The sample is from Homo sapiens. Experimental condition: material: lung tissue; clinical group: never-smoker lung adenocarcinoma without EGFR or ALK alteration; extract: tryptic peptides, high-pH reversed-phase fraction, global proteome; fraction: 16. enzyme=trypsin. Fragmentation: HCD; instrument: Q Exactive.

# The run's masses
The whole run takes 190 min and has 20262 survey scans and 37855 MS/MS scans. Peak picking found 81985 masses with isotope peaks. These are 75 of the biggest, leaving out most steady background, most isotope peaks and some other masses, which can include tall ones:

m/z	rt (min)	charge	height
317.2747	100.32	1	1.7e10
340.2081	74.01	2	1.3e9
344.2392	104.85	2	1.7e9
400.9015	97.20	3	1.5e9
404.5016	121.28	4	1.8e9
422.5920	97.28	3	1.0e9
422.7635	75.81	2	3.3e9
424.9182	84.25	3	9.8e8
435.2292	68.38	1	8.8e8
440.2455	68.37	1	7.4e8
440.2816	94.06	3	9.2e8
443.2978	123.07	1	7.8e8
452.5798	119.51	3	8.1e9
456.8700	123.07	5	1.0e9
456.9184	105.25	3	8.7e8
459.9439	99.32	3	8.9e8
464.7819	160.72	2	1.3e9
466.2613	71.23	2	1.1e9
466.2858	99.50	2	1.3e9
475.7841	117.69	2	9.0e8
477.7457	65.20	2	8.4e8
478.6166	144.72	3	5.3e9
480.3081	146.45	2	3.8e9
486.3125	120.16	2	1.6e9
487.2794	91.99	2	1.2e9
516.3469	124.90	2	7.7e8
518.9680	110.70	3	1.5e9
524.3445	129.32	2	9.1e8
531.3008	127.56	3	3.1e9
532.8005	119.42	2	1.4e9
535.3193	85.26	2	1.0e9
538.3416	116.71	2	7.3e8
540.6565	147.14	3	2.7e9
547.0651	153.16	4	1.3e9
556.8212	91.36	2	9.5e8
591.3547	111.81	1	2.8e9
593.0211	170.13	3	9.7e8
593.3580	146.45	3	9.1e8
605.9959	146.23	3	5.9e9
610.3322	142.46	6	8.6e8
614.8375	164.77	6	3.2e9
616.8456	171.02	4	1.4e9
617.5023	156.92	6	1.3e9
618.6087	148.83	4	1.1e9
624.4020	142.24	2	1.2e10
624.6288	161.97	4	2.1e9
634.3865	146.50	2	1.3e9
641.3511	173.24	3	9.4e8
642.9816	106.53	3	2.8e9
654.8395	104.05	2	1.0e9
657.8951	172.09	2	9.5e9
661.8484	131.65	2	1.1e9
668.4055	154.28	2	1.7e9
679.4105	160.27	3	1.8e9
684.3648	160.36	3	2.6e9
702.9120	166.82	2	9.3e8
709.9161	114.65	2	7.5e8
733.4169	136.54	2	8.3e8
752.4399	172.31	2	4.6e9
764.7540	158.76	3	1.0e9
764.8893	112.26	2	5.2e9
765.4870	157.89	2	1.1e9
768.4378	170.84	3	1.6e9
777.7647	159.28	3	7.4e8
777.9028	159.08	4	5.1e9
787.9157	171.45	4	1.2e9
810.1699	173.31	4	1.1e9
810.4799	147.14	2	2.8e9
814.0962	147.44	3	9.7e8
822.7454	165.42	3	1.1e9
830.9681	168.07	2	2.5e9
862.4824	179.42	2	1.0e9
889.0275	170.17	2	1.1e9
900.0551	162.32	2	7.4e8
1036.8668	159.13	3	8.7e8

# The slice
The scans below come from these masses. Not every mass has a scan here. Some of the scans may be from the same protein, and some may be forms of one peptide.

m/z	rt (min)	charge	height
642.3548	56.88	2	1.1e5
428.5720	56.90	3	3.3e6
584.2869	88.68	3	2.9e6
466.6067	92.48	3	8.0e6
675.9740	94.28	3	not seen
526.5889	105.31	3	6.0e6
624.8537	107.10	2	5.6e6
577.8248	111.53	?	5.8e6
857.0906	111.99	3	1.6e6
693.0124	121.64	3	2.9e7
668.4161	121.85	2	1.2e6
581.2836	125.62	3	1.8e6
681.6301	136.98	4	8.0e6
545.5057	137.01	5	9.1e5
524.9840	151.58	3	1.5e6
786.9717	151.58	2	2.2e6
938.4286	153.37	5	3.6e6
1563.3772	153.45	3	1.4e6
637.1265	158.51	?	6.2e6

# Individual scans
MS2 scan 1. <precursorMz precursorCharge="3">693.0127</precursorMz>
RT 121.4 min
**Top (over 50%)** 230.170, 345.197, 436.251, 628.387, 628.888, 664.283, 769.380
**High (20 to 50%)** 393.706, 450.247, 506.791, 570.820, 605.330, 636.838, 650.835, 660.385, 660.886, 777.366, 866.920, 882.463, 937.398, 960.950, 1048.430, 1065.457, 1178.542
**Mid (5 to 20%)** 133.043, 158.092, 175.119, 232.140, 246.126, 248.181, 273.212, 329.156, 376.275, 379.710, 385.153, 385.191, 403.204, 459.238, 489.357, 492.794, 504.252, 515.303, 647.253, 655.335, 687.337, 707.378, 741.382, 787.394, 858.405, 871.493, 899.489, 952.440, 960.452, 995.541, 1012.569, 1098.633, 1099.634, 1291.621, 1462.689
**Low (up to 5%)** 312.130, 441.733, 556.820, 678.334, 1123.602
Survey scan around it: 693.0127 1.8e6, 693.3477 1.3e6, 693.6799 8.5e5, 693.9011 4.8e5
Assignments: 769.38 (b5-NH3), 345.20 (b1), 230.17 (whole tag), 664.28 (y6), 570.82 (b8++), 937.40 (y8), 866.92 (y15++), 1065.46 (y9), 650.84 (b9++), 777.37 (y7), 506.79 (b7++), 882.46 (b6-NH3), 450.25 (b6++), 1048.43 (y9-NH3), 393.71 (b5++), 1178.54 (y10), 687.34 (p-NH3+++), 175.12 (y1), 504.25 (y5), 707.38 (b10++), 158.09 (y1-NH3), 899.49 (b6), 133.04 (imm C(cam)), 403.20 (y4), 329.16 (y3-NH3), 655.34 (b4-NH3), 858.41 (y15-NH3++), 1012.57 (b7), 995.54 (b7-NH3), 232.14 (y2), 385.19 (b5-NH3++), 647.25 (y6-NH3), 871.49 (a6), 1291.62 (y11), 787.39 (b11++), 1462.69 (y13), 459.24 (b2), 441.73 (b6-NH3++), 1123.60 (b8-NH3)
What it could be: {"[+229.1629]-DNRGNLLQC[+57.0215]IC[+57.0215]TGNGR": "99%"}

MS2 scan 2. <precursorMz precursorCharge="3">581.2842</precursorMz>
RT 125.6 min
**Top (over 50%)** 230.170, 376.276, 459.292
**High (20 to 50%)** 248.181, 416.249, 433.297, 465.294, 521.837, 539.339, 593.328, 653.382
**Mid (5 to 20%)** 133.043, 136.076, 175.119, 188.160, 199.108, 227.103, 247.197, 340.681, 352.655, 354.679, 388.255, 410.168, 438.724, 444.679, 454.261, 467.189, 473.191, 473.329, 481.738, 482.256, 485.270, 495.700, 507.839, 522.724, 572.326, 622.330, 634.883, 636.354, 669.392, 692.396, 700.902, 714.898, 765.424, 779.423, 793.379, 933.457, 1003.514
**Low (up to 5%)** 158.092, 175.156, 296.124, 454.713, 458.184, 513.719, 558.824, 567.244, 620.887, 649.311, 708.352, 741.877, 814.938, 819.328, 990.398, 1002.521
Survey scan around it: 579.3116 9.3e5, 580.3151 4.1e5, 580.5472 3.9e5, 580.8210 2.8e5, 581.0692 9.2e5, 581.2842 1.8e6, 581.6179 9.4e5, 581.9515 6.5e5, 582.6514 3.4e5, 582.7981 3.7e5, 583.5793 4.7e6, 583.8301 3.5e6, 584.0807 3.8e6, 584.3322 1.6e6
Assignments: 230.17 (whole tag), 376.28 (y1), 653.38 (y3), 416.25 (b1), 539.34 (y2), 495.70 (b6++), 136.08 (imm Y), 636.35 (y3-NH3), 467.19 (b5++), 352.66 (b3++), 388.26 (a1), 410.17 (b4++), 458.18 (b5-H2O++), 819.33 (b4), 567.24 (b2), 990.40 (b6)
What it could be: {"[+229.1629]-WC[+47.9847]HDNGVNYK[+229.1629]": "90%"}

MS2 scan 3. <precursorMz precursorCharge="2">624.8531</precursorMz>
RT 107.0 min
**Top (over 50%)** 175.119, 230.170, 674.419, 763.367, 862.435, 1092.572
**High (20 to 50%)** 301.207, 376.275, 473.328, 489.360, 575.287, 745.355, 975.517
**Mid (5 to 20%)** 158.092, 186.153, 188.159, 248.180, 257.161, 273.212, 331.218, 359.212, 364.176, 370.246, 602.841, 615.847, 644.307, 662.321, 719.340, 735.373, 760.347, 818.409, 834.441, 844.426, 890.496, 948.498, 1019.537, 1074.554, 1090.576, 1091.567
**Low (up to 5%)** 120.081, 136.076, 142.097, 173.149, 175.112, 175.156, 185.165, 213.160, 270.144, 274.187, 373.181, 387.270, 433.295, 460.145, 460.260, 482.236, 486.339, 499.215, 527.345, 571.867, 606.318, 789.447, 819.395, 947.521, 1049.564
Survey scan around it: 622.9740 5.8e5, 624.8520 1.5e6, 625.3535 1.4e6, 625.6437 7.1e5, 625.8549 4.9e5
Assignments: 230.17 (whole tag), 175.12 (y1), 674.42 (y6), 862.44 (b6), 763.37 (b5), 575.29 (b3), 975.52 (b7), 745.36 (b5-H2O), 890.50 (y8), 359.21 (b1), 331.22 (a1), 662.32 (b4), 735.37 (a5), 844.43 (b6-H2O), 257.16 (y2-NH3), 158.09 (y1-NH3), 615.85 (p-H2O++), 644.31 (b4-H2O), 834.44 (a6), 370.25 (y3-NH3), 274.19 (y2), 213.16 (internal VL), 947.52 (a7), 460.26 (b2), 789.45 (y7), 387.27 (y3), 486.34 (y4), 185.17 (internal VL-CO)
What it could be: {"[+229.1629]-ETDSTVLVR": "99%"}

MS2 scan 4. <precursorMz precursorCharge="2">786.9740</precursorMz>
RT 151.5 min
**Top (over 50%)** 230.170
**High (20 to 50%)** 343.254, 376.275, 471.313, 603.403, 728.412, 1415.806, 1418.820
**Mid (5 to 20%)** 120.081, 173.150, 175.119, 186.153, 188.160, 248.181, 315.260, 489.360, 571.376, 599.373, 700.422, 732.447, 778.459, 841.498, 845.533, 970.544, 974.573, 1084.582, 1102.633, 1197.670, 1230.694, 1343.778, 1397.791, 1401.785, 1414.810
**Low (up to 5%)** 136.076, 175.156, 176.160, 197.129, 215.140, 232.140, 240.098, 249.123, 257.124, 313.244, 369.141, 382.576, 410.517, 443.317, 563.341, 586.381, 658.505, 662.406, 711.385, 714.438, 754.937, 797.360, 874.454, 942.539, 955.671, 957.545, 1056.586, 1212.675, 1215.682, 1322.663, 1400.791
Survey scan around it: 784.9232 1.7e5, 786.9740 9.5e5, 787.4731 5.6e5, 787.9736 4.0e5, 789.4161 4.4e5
Assignments: 230.17 (whole tag), 376.28 (y1), 728.41 (b4), 343.25 (b1), 471.31 (b2), 603.40 (y3), 315.26 (a1), 732.45 (y4), 970.54 (b6), 599.37 (b3), 489.36 (y2), 1084.58 (b7), 778.46 (p-NH3++), 841.50 (b5), 700.42 (a4), 845.53 (y5), 1102.63 (y7), 974.57 (y6), 1197.67 (b8), 571.38 (a3), 1230.69 (y8), 443.32 (a2), 1212.68 (y8-H2O), 714.44 (y4-H2O), 1056.59 (a7), 711.39 (b4-NH3), 586.38 (y3-NH3), 957.55 (y6-NH3), 257.12 (internal QQ)
What it could be: {"[+229.1629]-LQQEIENLK[+229.1629]": "50%", "[+229.1629]-LQQELENLK[+229.1629]": "50%"}
I/L variants: identical fragment masses.

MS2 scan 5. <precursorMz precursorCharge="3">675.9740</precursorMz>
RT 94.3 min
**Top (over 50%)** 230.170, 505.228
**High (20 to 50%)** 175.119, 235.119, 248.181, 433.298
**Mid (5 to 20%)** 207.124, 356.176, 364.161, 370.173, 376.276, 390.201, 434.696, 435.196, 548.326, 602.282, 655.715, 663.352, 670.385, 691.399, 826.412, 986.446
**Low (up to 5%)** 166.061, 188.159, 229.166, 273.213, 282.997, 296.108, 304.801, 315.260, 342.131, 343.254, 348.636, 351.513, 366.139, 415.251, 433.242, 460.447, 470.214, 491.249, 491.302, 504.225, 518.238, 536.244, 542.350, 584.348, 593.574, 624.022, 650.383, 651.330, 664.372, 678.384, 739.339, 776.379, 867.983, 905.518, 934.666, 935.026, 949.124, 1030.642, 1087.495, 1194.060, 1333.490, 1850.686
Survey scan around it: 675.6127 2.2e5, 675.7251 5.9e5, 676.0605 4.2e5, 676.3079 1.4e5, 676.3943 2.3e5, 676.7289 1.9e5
Assignments: 505.23 (b2), 230.17 (whole tag), 433.30 (y2), 235.12 (internal PH), 663.35 (y4), 370.17 (b4++), 548.33 (y3), 376.28 (y1), 602.28 (b3), 207.12 (internal PH-CO), 435.20 (internal PHEA), 434.70 (b5++), 390.20 (b1), 826.41 (y5), 364.16 (internal PHE), 986.45 (y6), 1087.50 (y7), 470.21 (b6++), 536.24 (internal PHEAT), 739.34 (b4)
What it could be: {"[+229.1629]-C[+57.0215]DPHEATC[+57.0215]YDDGK[+229.1629]": "99%"}

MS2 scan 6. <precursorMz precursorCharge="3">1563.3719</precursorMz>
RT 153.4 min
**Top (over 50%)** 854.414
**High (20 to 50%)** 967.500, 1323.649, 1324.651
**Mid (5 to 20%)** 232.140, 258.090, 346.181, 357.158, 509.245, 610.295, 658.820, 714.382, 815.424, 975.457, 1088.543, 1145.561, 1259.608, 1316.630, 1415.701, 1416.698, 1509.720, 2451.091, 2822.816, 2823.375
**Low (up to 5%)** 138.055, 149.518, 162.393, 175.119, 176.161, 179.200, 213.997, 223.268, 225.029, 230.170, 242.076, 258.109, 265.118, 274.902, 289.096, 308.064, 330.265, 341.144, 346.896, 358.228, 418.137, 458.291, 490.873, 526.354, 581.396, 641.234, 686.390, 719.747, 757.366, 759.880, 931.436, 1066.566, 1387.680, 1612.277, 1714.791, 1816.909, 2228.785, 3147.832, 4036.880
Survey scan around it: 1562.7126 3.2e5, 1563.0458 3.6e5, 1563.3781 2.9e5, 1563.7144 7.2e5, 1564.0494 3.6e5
Assignments: 854.41 (y7), 1324.65 (y11 13C), 1323.65 (y11), 967.50 (y8), 1088.54 (b7-CH4SO), 610.30 (y5), 357.16 (internal PC[+57.0215]V), 258.09 (internal PC[+57.0215]), 346.18 (y3), 1416.70 (b11-CH4SO 13C), 1415.70 (b11-CH4SO), 1259.61 (b9-CH4SO), 509.25 (y4), 975.46 (b6-CH4SO), 1145.56 (b8-CH4SO), 232.14 (y2), 714.38 (b4-CH4SO), 1316.63 (b10-CH4SO), 1509.72 (y13), 815.42 (b5-CH4SO), 175.12 (y1), 358.23 (b1), 1066.57 (y9), 418.14 (internal C[+57.0215]QE), 258.11 (internal QE), 289.10 (internal C[+57.0215]Q), 757.37 (y6), 230.17 (whole tag), 265.12 (internal TY)
What it could be: {"[+229.1629]-QM[+15.9949]LC[+57.0215]TC[+57.0215]LGNGVSC[+57.0215]QETAVTQTYGGNSNGEPC[+57.0215]VLPFTYNGR at M+2": "45%", "[+229.1629]-QM[+15.9949]LC[+57.0215]TC[+57.0215]LGNGVSC[+57.0215]QETAVTQTYGGNSN[+0.9840]GEPC[+57.0215]VLPFTYNGR at M+1": "25%", "[+229.1629]-QM[+15.9949]LC[+57.0215]TC[+57.0215]LGN[+0.9840]GVSC[+57.0215]QETAVTQTYGGNSNGEPC[+57.0215]VLPFTYNGR at M+1": "10%"}
The extra dalton could be deamidation or an isotope peak.

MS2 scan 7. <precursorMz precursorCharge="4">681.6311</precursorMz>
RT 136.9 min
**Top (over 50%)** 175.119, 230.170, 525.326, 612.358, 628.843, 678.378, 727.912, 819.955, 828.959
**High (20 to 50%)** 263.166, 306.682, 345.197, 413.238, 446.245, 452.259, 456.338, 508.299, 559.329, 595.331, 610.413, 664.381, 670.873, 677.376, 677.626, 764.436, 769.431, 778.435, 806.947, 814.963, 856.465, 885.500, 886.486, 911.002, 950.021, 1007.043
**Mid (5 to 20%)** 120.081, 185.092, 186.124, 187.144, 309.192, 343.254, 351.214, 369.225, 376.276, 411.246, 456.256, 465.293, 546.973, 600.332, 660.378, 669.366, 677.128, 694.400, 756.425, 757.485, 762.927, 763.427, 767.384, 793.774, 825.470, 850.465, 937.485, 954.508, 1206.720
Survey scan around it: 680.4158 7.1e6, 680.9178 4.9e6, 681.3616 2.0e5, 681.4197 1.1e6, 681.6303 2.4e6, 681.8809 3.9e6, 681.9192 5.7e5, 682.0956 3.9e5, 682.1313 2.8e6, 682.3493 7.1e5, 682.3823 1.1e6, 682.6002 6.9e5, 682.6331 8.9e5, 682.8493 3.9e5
Assignments: 678.38 (b11++), 175.12 (y1), 628.84 (b10++), 727.91 (b12++), 828.96 (b14++), 819.96 (b14-H2O++), 612.36 (y5), 525.33 (y4), 230.17 (whole tag), 778.44 (b13++), 595.33 (y5-NH3), 950.02 (b16++), 508.30 (y4-NH3), 769.43 (b13-H2O++), 263.17 (y4++), 413.24 (y7++), 1007.04 (b17++), 911.00 (y17++), 886.49 (b6-NH3), 452.26 (b6++), 306.68 (y5++), 559.33 (b3), 677.38 (p-NH3++++), 885.50 (b15++), 345.20 (b1), 677.63 (p-NH3++++ 13C), 446.25 (b2), 763.43 (y14++ 13C), 850.47 (b22+++), 351.21 (internal PPR), 825.47 (y7), 937.49 (y8-NH3), 660.38 (b4), 677.13 (p-H2O++++), 762.93 (y14++), 793.77 (y22+++), 600.33 (b9++), 411.25 (y3-NH3), 185.09 (internal SP), 694.40 (y6-NH3), 669.37 (b11-H2O++), 954.51 (y8)
What it could be: {"[+229.1629]-DTLTSRPAQGVVTTLENVSPPRR": "99%"}

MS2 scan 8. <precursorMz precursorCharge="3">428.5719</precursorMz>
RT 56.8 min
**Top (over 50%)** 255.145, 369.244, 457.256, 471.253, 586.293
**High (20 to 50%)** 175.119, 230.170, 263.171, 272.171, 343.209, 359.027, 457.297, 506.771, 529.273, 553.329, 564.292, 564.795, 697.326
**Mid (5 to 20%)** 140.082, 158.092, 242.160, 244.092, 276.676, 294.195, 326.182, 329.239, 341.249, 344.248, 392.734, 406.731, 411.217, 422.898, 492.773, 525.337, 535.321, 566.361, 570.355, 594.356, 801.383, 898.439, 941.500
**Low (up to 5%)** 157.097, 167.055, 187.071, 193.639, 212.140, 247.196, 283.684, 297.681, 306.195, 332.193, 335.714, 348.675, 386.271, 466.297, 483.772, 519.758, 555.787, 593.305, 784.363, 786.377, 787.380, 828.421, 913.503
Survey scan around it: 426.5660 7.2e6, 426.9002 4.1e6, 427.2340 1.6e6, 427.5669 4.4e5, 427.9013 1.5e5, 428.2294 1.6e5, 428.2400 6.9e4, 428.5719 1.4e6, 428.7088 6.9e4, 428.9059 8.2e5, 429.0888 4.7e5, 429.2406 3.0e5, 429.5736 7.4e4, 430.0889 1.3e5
Assignments: 471.25 (b7++), 586.29 (y6), 255.15 (y2-NH3), 343.21 (y3), 175.12 (y1), 506.77 (b8++), 272.17 (y2), 230.17 (whole tag), 697.33 (y7-NH3), 529.27 (y5), 553.33 (b3-NH3), 406.73 (b6++), 898.44 (y9), 158.09 (y1-NH3), 941.50 (b7), 244.09 (internal GGE), 422.90 (p-NH3+++), 276.68 (b3-H2O++), 326.18 (y3-NH3), 801.38 (y8), 570.36 (b3), 466.30 (b2-NH3), 913.50 (a7), 348.68 (y7-H2O++), 784.36 (y8-NH3), 187.07 (internal GE), 193.64 (b1++), 386.27 (b1)
What it could be: {"[+229.1629]-RPSQGGEAPR": "99%"}

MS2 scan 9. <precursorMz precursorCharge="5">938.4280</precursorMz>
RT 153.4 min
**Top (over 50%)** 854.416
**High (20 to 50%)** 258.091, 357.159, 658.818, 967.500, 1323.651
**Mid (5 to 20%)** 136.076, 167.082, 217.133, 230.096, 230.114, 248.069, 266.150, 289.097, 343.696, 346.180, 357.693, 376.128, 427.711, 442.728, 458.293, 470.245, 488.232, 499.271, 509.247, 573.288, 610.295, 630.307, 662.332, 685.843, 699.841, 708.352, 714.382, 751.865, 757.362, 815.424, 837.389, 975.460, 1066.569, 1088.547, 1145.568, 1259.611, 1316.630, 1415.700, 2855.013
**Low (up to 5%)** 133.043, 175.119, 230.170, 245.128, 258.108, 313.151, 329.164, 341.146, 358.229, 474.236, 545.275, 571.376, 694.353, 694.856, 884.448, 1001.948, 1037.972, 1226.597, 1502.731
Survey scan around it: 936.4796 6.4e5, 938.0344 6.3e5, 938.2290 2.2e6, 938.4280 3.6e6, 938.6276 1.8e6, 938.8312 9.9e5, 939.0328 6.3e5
Assignments: 854.42 (y7), 1323.65 (y11), 258.09 (internal PC[+57.0215]), 357.16 (internal PC[+57.0215]V), 967.50 (y8), 1415.70 (b11-CH4SO), 610.30 (y5), 975.46 (b6-CH4SO), 1088.55 (b7-CH4SO), 757.36 (y6), 1066.57 (y9), 230.10 (internal PC[+57.0215]-CO), 1259.61 (b9-CH4SO), 509.25 (y4), 488.23 (b2-NH3), 714.38 (b4-CH4SO), 136.08 (imm Y), 248.07 (internal SC[+57.0215]), 230.11 (internal TQ), 1316.63 (b10-CH4SO), 837.39 (y7-NH3), 470.25 (internal PC[+57.0215]VL), 815.42 (b5-CH4SO), 289.10 (internal C[+57.0215]Q), 217.13 (internal PF-CO), 662.33 (y11++), 427.71 (y7++), 1145.57 (b8-CH4SO), 376.13 (internal SC[+57.0215]Q), 346.18 (y3), 1226.60 (y10), 1502.73 (b12-CH4SO), 230.17 (whole tag), 258.11 (internal QE), 133.04 (imm C(cam)), 245.13 (internal PF), 358.23 (b1), 175.12 (y1)
What it could be: {"[+229.1629]-QM[+15.9949]LC[+57.0215]TC[+57.0215]LGNGVSC[+57.0215]QETAVTQTYGGNSNGEPC[+57.0215]VLPFTYNGR at M+2": "65%", "[+229.1629]-QM[+15.9949]LC[+57.0215]TC[+57.0215]LGN[+0.9840]GVSC[+57.0215]QETAVTQTYGGNSNGEPC[+57.0215]VLPFTYNGR at M+1": "10%", "[+229.1629]-QM[+15.9949]LC[+57.0215]TC[+57.0215]LGNGVSC[+57.0215]QETAVTQTYGGNSN[+0.9840]GEPC[+57.0215]VLPFTYNGR at M+1": "5%"}
The extra dalton could be deamidation or an isotope peak.

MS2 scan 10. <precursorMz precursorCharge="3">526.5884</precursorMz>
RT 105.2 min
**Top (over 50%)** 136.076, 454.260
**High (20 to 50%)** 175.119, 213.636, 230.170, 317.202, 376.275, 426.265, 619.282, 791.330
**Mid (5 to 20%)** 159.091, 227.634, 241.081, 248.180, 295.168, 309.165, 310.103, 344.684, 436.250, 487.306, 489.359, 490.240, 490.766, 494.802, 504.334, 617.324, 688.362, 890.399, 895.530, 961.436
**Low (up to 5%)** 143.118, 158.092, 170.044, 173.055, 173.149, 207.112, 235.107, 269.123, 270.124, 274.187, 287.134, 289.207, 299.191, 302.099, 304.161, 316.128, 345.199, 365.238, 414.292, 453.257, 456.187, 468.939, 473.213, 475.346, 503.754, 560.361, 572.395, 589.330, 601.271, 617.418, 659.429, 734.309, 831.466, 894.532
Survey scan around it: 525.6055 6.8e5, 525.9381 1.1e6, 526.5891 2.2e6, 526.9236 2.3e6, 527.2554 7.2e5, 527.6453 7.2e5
Assignments: 454.26 (b2), 136.08 (imm Y), 230.17 (whole tag), 791.33 (y6), 426.27 (a2), 175.12 (y1), 317.20 (b1), 619.28 (y4), 309.17 (b3++), 227.63 (b2++), 890.40 (y7), 159.09 (imm W), 490.24 (y3), 617.32 (b3), 436.25 (b2-H2O), 961.44 (y8), 344.68 (b4++), 688.36 (b4), 589.33 (a3), 289.21 (a1), 316.13 (internal EW), 304.16 (y2), 734.31 (y5), 158.09 (y1-NH3), 473.21 (y3-NH3), 601.27 (y4-H2O), 287.13 (y2-NH3), 235.11 (internal YA), 302.10 (internal GDE), 207.11 (internal YA-CO), 173.06 (internal GD)
What it could be: {"[+229.1629]-SHYAVGDEWER": "99%"}

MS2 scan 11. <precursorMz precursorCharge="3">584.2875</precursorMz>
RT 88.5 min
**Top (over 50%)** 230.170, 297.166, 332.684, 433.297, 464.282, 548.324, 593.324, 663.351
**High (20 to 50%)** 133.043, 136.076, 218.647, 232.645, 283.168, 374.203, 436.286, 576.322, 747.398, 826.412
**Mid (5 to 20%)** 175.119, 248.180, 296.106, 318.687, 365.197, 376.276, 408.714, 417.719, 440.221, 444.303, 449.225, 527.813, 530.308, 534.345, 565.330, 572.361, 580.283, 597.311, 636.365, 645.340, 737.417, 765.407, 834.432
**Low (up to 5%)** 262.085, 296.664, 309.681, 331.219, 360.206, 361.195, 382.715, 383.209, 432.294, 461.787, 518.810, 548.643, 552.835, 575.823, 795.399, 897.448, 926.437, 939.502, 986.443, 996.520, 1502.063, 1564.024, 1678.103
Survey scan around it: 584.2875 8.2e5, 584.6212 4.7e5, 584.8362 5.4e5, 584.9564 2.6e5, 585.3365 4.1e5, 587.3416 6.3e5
Relative to scan 5, this peptide measures about 275.06 Da lighter. The peaks in common include that scan's y1, y2, y3, y4, y5 and y6. Shifted by that mass, divided by the ion's charge: scan 5's b4 to 464.28 (b2 here), b4++ to 232.65 (b2++ here), b5++ to 297.17 (b3++ here), b6++ to 332.68 (b4++ here).
Assignments: 433.30 (y2), 297.17 (b3++), 230.17 (whole tag), 464.28 (b2), 663.35 (y4), 332.68 (b4++), 548.32 (y3), 593.32 (b3), 374.20 (b5-H2O++), 136.08 (imm Y), 232.65 (b2++), 133.04 (imm C(cam)), 826.41 (y5), 747.40 (b5-H2O), 436.29 (a2), 376.28 (y1), 765.41 (b5), 645.34 (y4-H2O), 737.42 (a5), 530.31 (y3-H2O), 565.33 (a3), 262.09 (internal TC[+57.0215]), 383.21 (b5++), 986.44 (y6)
What it could be: {"[+229.1629]-PHEATC[+57.0215]YDDGK[+229.1629]": "99%"}

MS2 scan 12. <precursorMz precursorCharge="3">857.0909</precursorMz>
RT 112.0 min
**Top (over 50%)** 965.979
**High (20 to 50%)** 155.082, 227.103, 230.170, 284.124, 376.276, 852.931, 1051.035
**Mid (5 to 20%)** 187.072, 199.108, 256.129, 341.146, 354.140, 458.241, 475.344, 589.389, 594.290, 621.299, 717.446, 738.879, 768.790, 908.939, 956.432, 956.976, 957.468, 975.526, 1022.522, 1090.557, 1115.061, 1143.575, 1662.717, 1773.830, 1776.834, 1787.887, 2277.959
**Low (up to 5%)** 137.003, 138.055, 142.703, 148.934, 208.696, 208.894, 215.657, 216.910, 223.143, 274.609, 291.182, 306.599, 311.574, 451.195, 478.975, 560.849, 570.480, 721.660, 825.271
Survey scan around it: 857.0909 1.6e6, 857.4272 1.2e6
Assignments: 965.98 (y14++), 376.28 (y1), 230.17 (whole tag), 284.12 (b3), 155.08 (b2), 852.93 (y12++), 1051.04 (y16++), 227.10 (internal PE), 738.88 (y10++), 475.34 (y2), 1143.58 (y18++), 975.53 (y6), 1090.56 (y7), 957.47 (y14-NH3++), 341.15 (b4), 717.45 (y4), 199.11 (internal PE-CO), 589.39 (y3), 1022.52 (y15++), 1115.06 (y17++), 956.98 (y14-H2O++), 621.30 (b7-H2O), 187.07 (internal EG), 256.13 (a3), 908.94 (y13-NH3++), 451.20 (b5-H2O)
What it could be: {"GPEGQGLPEVETREDEEQNVK[+229.1629]": "99%"}

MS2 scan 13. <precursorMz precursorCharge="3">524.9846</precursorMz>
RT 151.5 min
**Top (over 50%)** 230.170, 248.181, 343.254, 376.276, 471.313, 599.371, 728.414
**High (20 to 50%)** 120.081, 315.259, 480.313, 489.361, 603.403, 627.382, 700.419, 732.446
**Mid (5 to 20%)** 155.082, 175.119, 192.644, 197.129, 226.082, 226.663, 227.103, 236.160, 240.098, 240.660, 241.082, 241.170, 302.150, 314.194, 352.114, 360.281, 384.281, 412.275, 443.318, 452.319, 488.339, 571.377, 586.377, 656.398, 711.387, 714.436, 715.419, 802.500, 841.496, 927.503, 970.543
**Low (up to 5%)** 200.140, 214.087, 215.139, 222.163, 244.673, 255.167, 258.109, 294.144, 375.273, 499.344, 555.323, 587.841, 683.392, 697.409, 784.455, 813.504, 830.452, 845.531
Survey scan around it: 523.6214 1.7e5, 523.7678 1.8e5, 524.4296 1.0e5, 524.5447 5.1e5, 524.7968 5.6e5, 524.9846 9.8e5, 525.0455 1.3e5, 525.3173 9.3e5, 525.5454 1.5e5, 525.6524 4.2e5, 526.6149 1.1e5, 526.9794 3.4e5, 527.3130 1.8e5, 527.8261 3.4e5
Assignments: 728.41 (b4), 376.28 (y1), 471.31 (b2), 230.17 (whole tag), 343.25 (b1), 599.37 (b3), 603.40 (y3), 489.36 (y2), 700.42 (a4), 732.45 (y4), 315.26 (a1), 715.42 (y4-NH3), 571.38 (a3), 841.50 (b5), 714.44 (y4-H2O), 586.38 (y3-NH3), 970.54 (b6), 240.10 (internal QE-H2O), 443.32 (a2), 711.39 (b4-NH3), 813.50 (a5), 845.53 (y5), 258.11 (internal QE)
What it could be: {"[+229.1629]-LQQEIENLK[+229.1629]": "50%", "[+229.1629]-LQQELENLK[+229.1629]": "50%"}
I/L variants: identical fragment masses.

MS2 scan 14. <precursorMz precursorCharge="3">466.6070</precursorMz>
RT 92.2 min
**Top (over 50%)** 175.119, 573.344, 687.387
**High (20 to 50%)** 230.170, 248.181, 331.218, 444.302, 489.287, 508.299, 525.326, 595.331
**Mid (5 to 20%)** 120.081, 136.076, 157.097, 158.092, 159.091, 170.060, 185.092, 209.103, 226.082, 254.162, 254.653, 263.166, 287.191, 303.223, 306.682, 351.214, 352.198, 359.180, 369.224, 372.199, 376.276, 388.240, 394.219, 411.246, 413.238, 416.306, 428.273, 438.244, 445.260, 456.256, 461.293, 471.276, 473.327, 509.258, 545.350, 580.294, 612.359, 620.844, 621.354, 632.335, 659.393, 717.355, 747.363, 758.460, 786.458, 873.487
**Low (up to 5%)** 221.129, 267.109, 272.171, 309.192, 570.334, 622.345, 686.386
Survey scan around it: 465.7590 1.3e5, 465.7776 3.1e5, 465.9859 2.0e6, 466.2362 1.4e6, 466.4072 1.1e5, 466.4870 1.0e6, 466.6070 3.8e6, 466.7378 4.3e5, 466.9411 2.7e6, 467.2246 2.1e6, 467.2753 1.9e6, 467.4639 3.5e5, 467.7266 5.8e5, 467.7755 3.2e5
Relative to scan 7, the neutral mass is about 1325.70 Da lighter. The peaks in common include scan 7's y1, y4, y4++, y5, y5++ and y7++.
Assignments: 687.39 (b4), 573.34 (b3), 175.12 (y1), 444.30 (b2), 331.22 (b1), 230.17 (whole tag), 508.30 (y4-NH3), 525.33 (y4), 595.33 (y5-NH3), 263.17 (y4++), 659.39 (a4), 351.21 (internal PPR), 612.36 (y5), 254.65 (y4-NH3++), 411.25 (y3-NH3), 545.35 (a3), 306.68 (y5++), 786.46 (b5), 428.27 (y3), 303.22 (a1), 416.31 (a2), 157.10 (internal SP-CO), 254.16 (internal PR), 158.09 (y1-NH3), 873.49 (b6), 438.24 (internal SPPR), 413.24 (y7++), 185.09 (internal SP), 758.46 (a5)
What it could be: {"[+229.1629]-TLENVSPPRR": "99%"}

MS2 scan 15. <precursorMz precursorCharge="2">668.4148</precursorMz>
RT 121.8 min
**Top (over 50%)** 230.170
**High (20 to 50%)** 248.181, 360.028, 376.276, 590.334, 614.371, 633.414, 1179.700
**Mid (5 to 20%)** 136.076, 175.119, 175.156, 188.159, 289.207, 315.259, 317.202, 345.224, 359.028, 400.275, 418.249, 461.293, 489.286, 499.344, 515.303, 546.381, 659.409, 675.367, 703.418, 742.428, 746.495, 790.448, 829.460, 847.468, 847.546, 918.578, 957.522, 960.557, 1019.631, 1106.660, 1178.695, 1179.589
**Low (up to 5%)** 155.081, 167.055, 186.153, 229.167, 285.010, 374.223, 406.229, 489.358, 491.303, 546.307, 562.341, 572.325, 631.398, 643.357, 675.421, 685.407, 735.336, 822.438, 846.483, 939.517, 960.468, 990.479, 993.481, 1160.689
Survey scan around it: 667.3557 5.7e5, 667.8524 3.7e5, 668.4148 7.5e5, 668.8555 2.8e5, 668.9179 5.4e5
Assignments: 230.17 (whole tag), 376.28 (y1), 633.41 (y4), 590.33 (b4), 317.20 (b1), 546.38 (y3), 418.25 (b2), 489.29 (b3), 703.42 (b5), 746.50 (y5), 829.46 (b7-H2O), 847.47 (b7), 790.45 (b6), 847.55 (y6), 659.41 (p-H2O++), 1019.63 (y8), 918.58 (y7), 289.21 (a1), 461.29 (a3), 960.56 (b8), 489.36 (y2), 572.33 (b4-H2O), 562.34 (a4), 675.42 (a5), 685.41 (b5-H2O)
What it could be: {"[+229.1629]-STATISGLK[+229.1629]": "99%"}

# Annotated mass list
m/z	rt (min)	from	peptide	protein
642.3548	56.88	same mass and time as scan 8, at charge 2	[+229.1629]-RPSQGGEAPR	FN1
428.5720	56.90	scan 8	[+229.1629]-RPSQGGEAPR	FN1
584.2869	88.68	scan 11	[+229.1629]-PHEATC[+57.0215]YDDGK[+229.1629]	FN1
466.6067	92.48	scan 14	[+229.1629]-TLENVSPPRR	FN1
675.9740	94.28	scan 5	[+229.1629]-C[+57.0215]DPHEATC[+57.0215]YDDGK[+229.1629]	FN1
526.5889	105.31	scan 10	[+229.1629]-SHYAVGDEWER	FN1
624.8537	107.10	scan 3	[+229.1629]-ETDSTVLVR	FN1
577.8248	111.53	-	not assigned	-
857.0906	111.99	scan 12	GPEGQGLPEVETREDEEQNVK[+229.1629]	CCDC93
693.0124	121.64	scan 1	[+229.1629]-DNRGNLLQC[+57.0215]IC[+57.0215]TGNGR	FN1
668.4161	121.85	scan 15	[+229.1629]-STATISGLK[+229.1629]	FN1
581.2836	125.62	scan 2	[+229.1629]-WC[+47.9847]HDNGVNYK[+229.1629]	FN1
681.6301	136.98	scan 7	[+229.1629]-DTLTSRPAQGVVTTLENVSPPRR	FN1
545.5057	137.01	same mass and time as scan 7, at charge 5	[+229.1629]-DTLTSRPAQGVVTTLENVSPPRR	FN1
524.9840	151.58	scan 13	[+229.1629]-LQQEIENLK[+229.1629] (I or L uncertain)	CCDC93 (or a close relative)
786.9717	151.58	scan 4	[+229.1629]-LQQEIENLK[+229.1629] (I or L uncertain)	CCDC93 (or a close relative)
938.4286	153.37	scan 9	[+229.1629]-QM[+15.9949]LC[+57.0215]TC[+57.0215]LGNGVSC[+57.0215]QETAVTQTYGGNSNGEPC[+57.0215]VLPFTYNGR at M+2 (uncertain)	FN1
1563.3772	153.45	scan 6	[+229.1629]-QM[+15.9949]LC[+57.0215]TC[+57.0215]LGNGVSC[+57.0215]QETAVTQTYGGNSNGEPC[+57.0215]VLPFTYNGR at M+2 (uncertain)	FN1
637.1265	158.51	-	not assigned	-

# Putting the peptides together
- Scans 1, 2, 3, 5, 6, 7, 8, 9, 10, 11, 14 and 15: 11 peptides of Fibronectin (FN1, P02751). These scans cover residues 250-265, 330-369, 1008-1016, 1120-1129, 1592-1600, 1888-1910, 2304-2314, 2341-2350 and 2379-2391 of its 2477 residues.
- Scans 4, 12 and 13: 2 peptides of Coiled-coil domain-containing protein 93 (CCDC93, Q567U6). These scans cover residues 6-26 and 414-422 of its 631 residues. 1 of the peptides could also come from a close relative.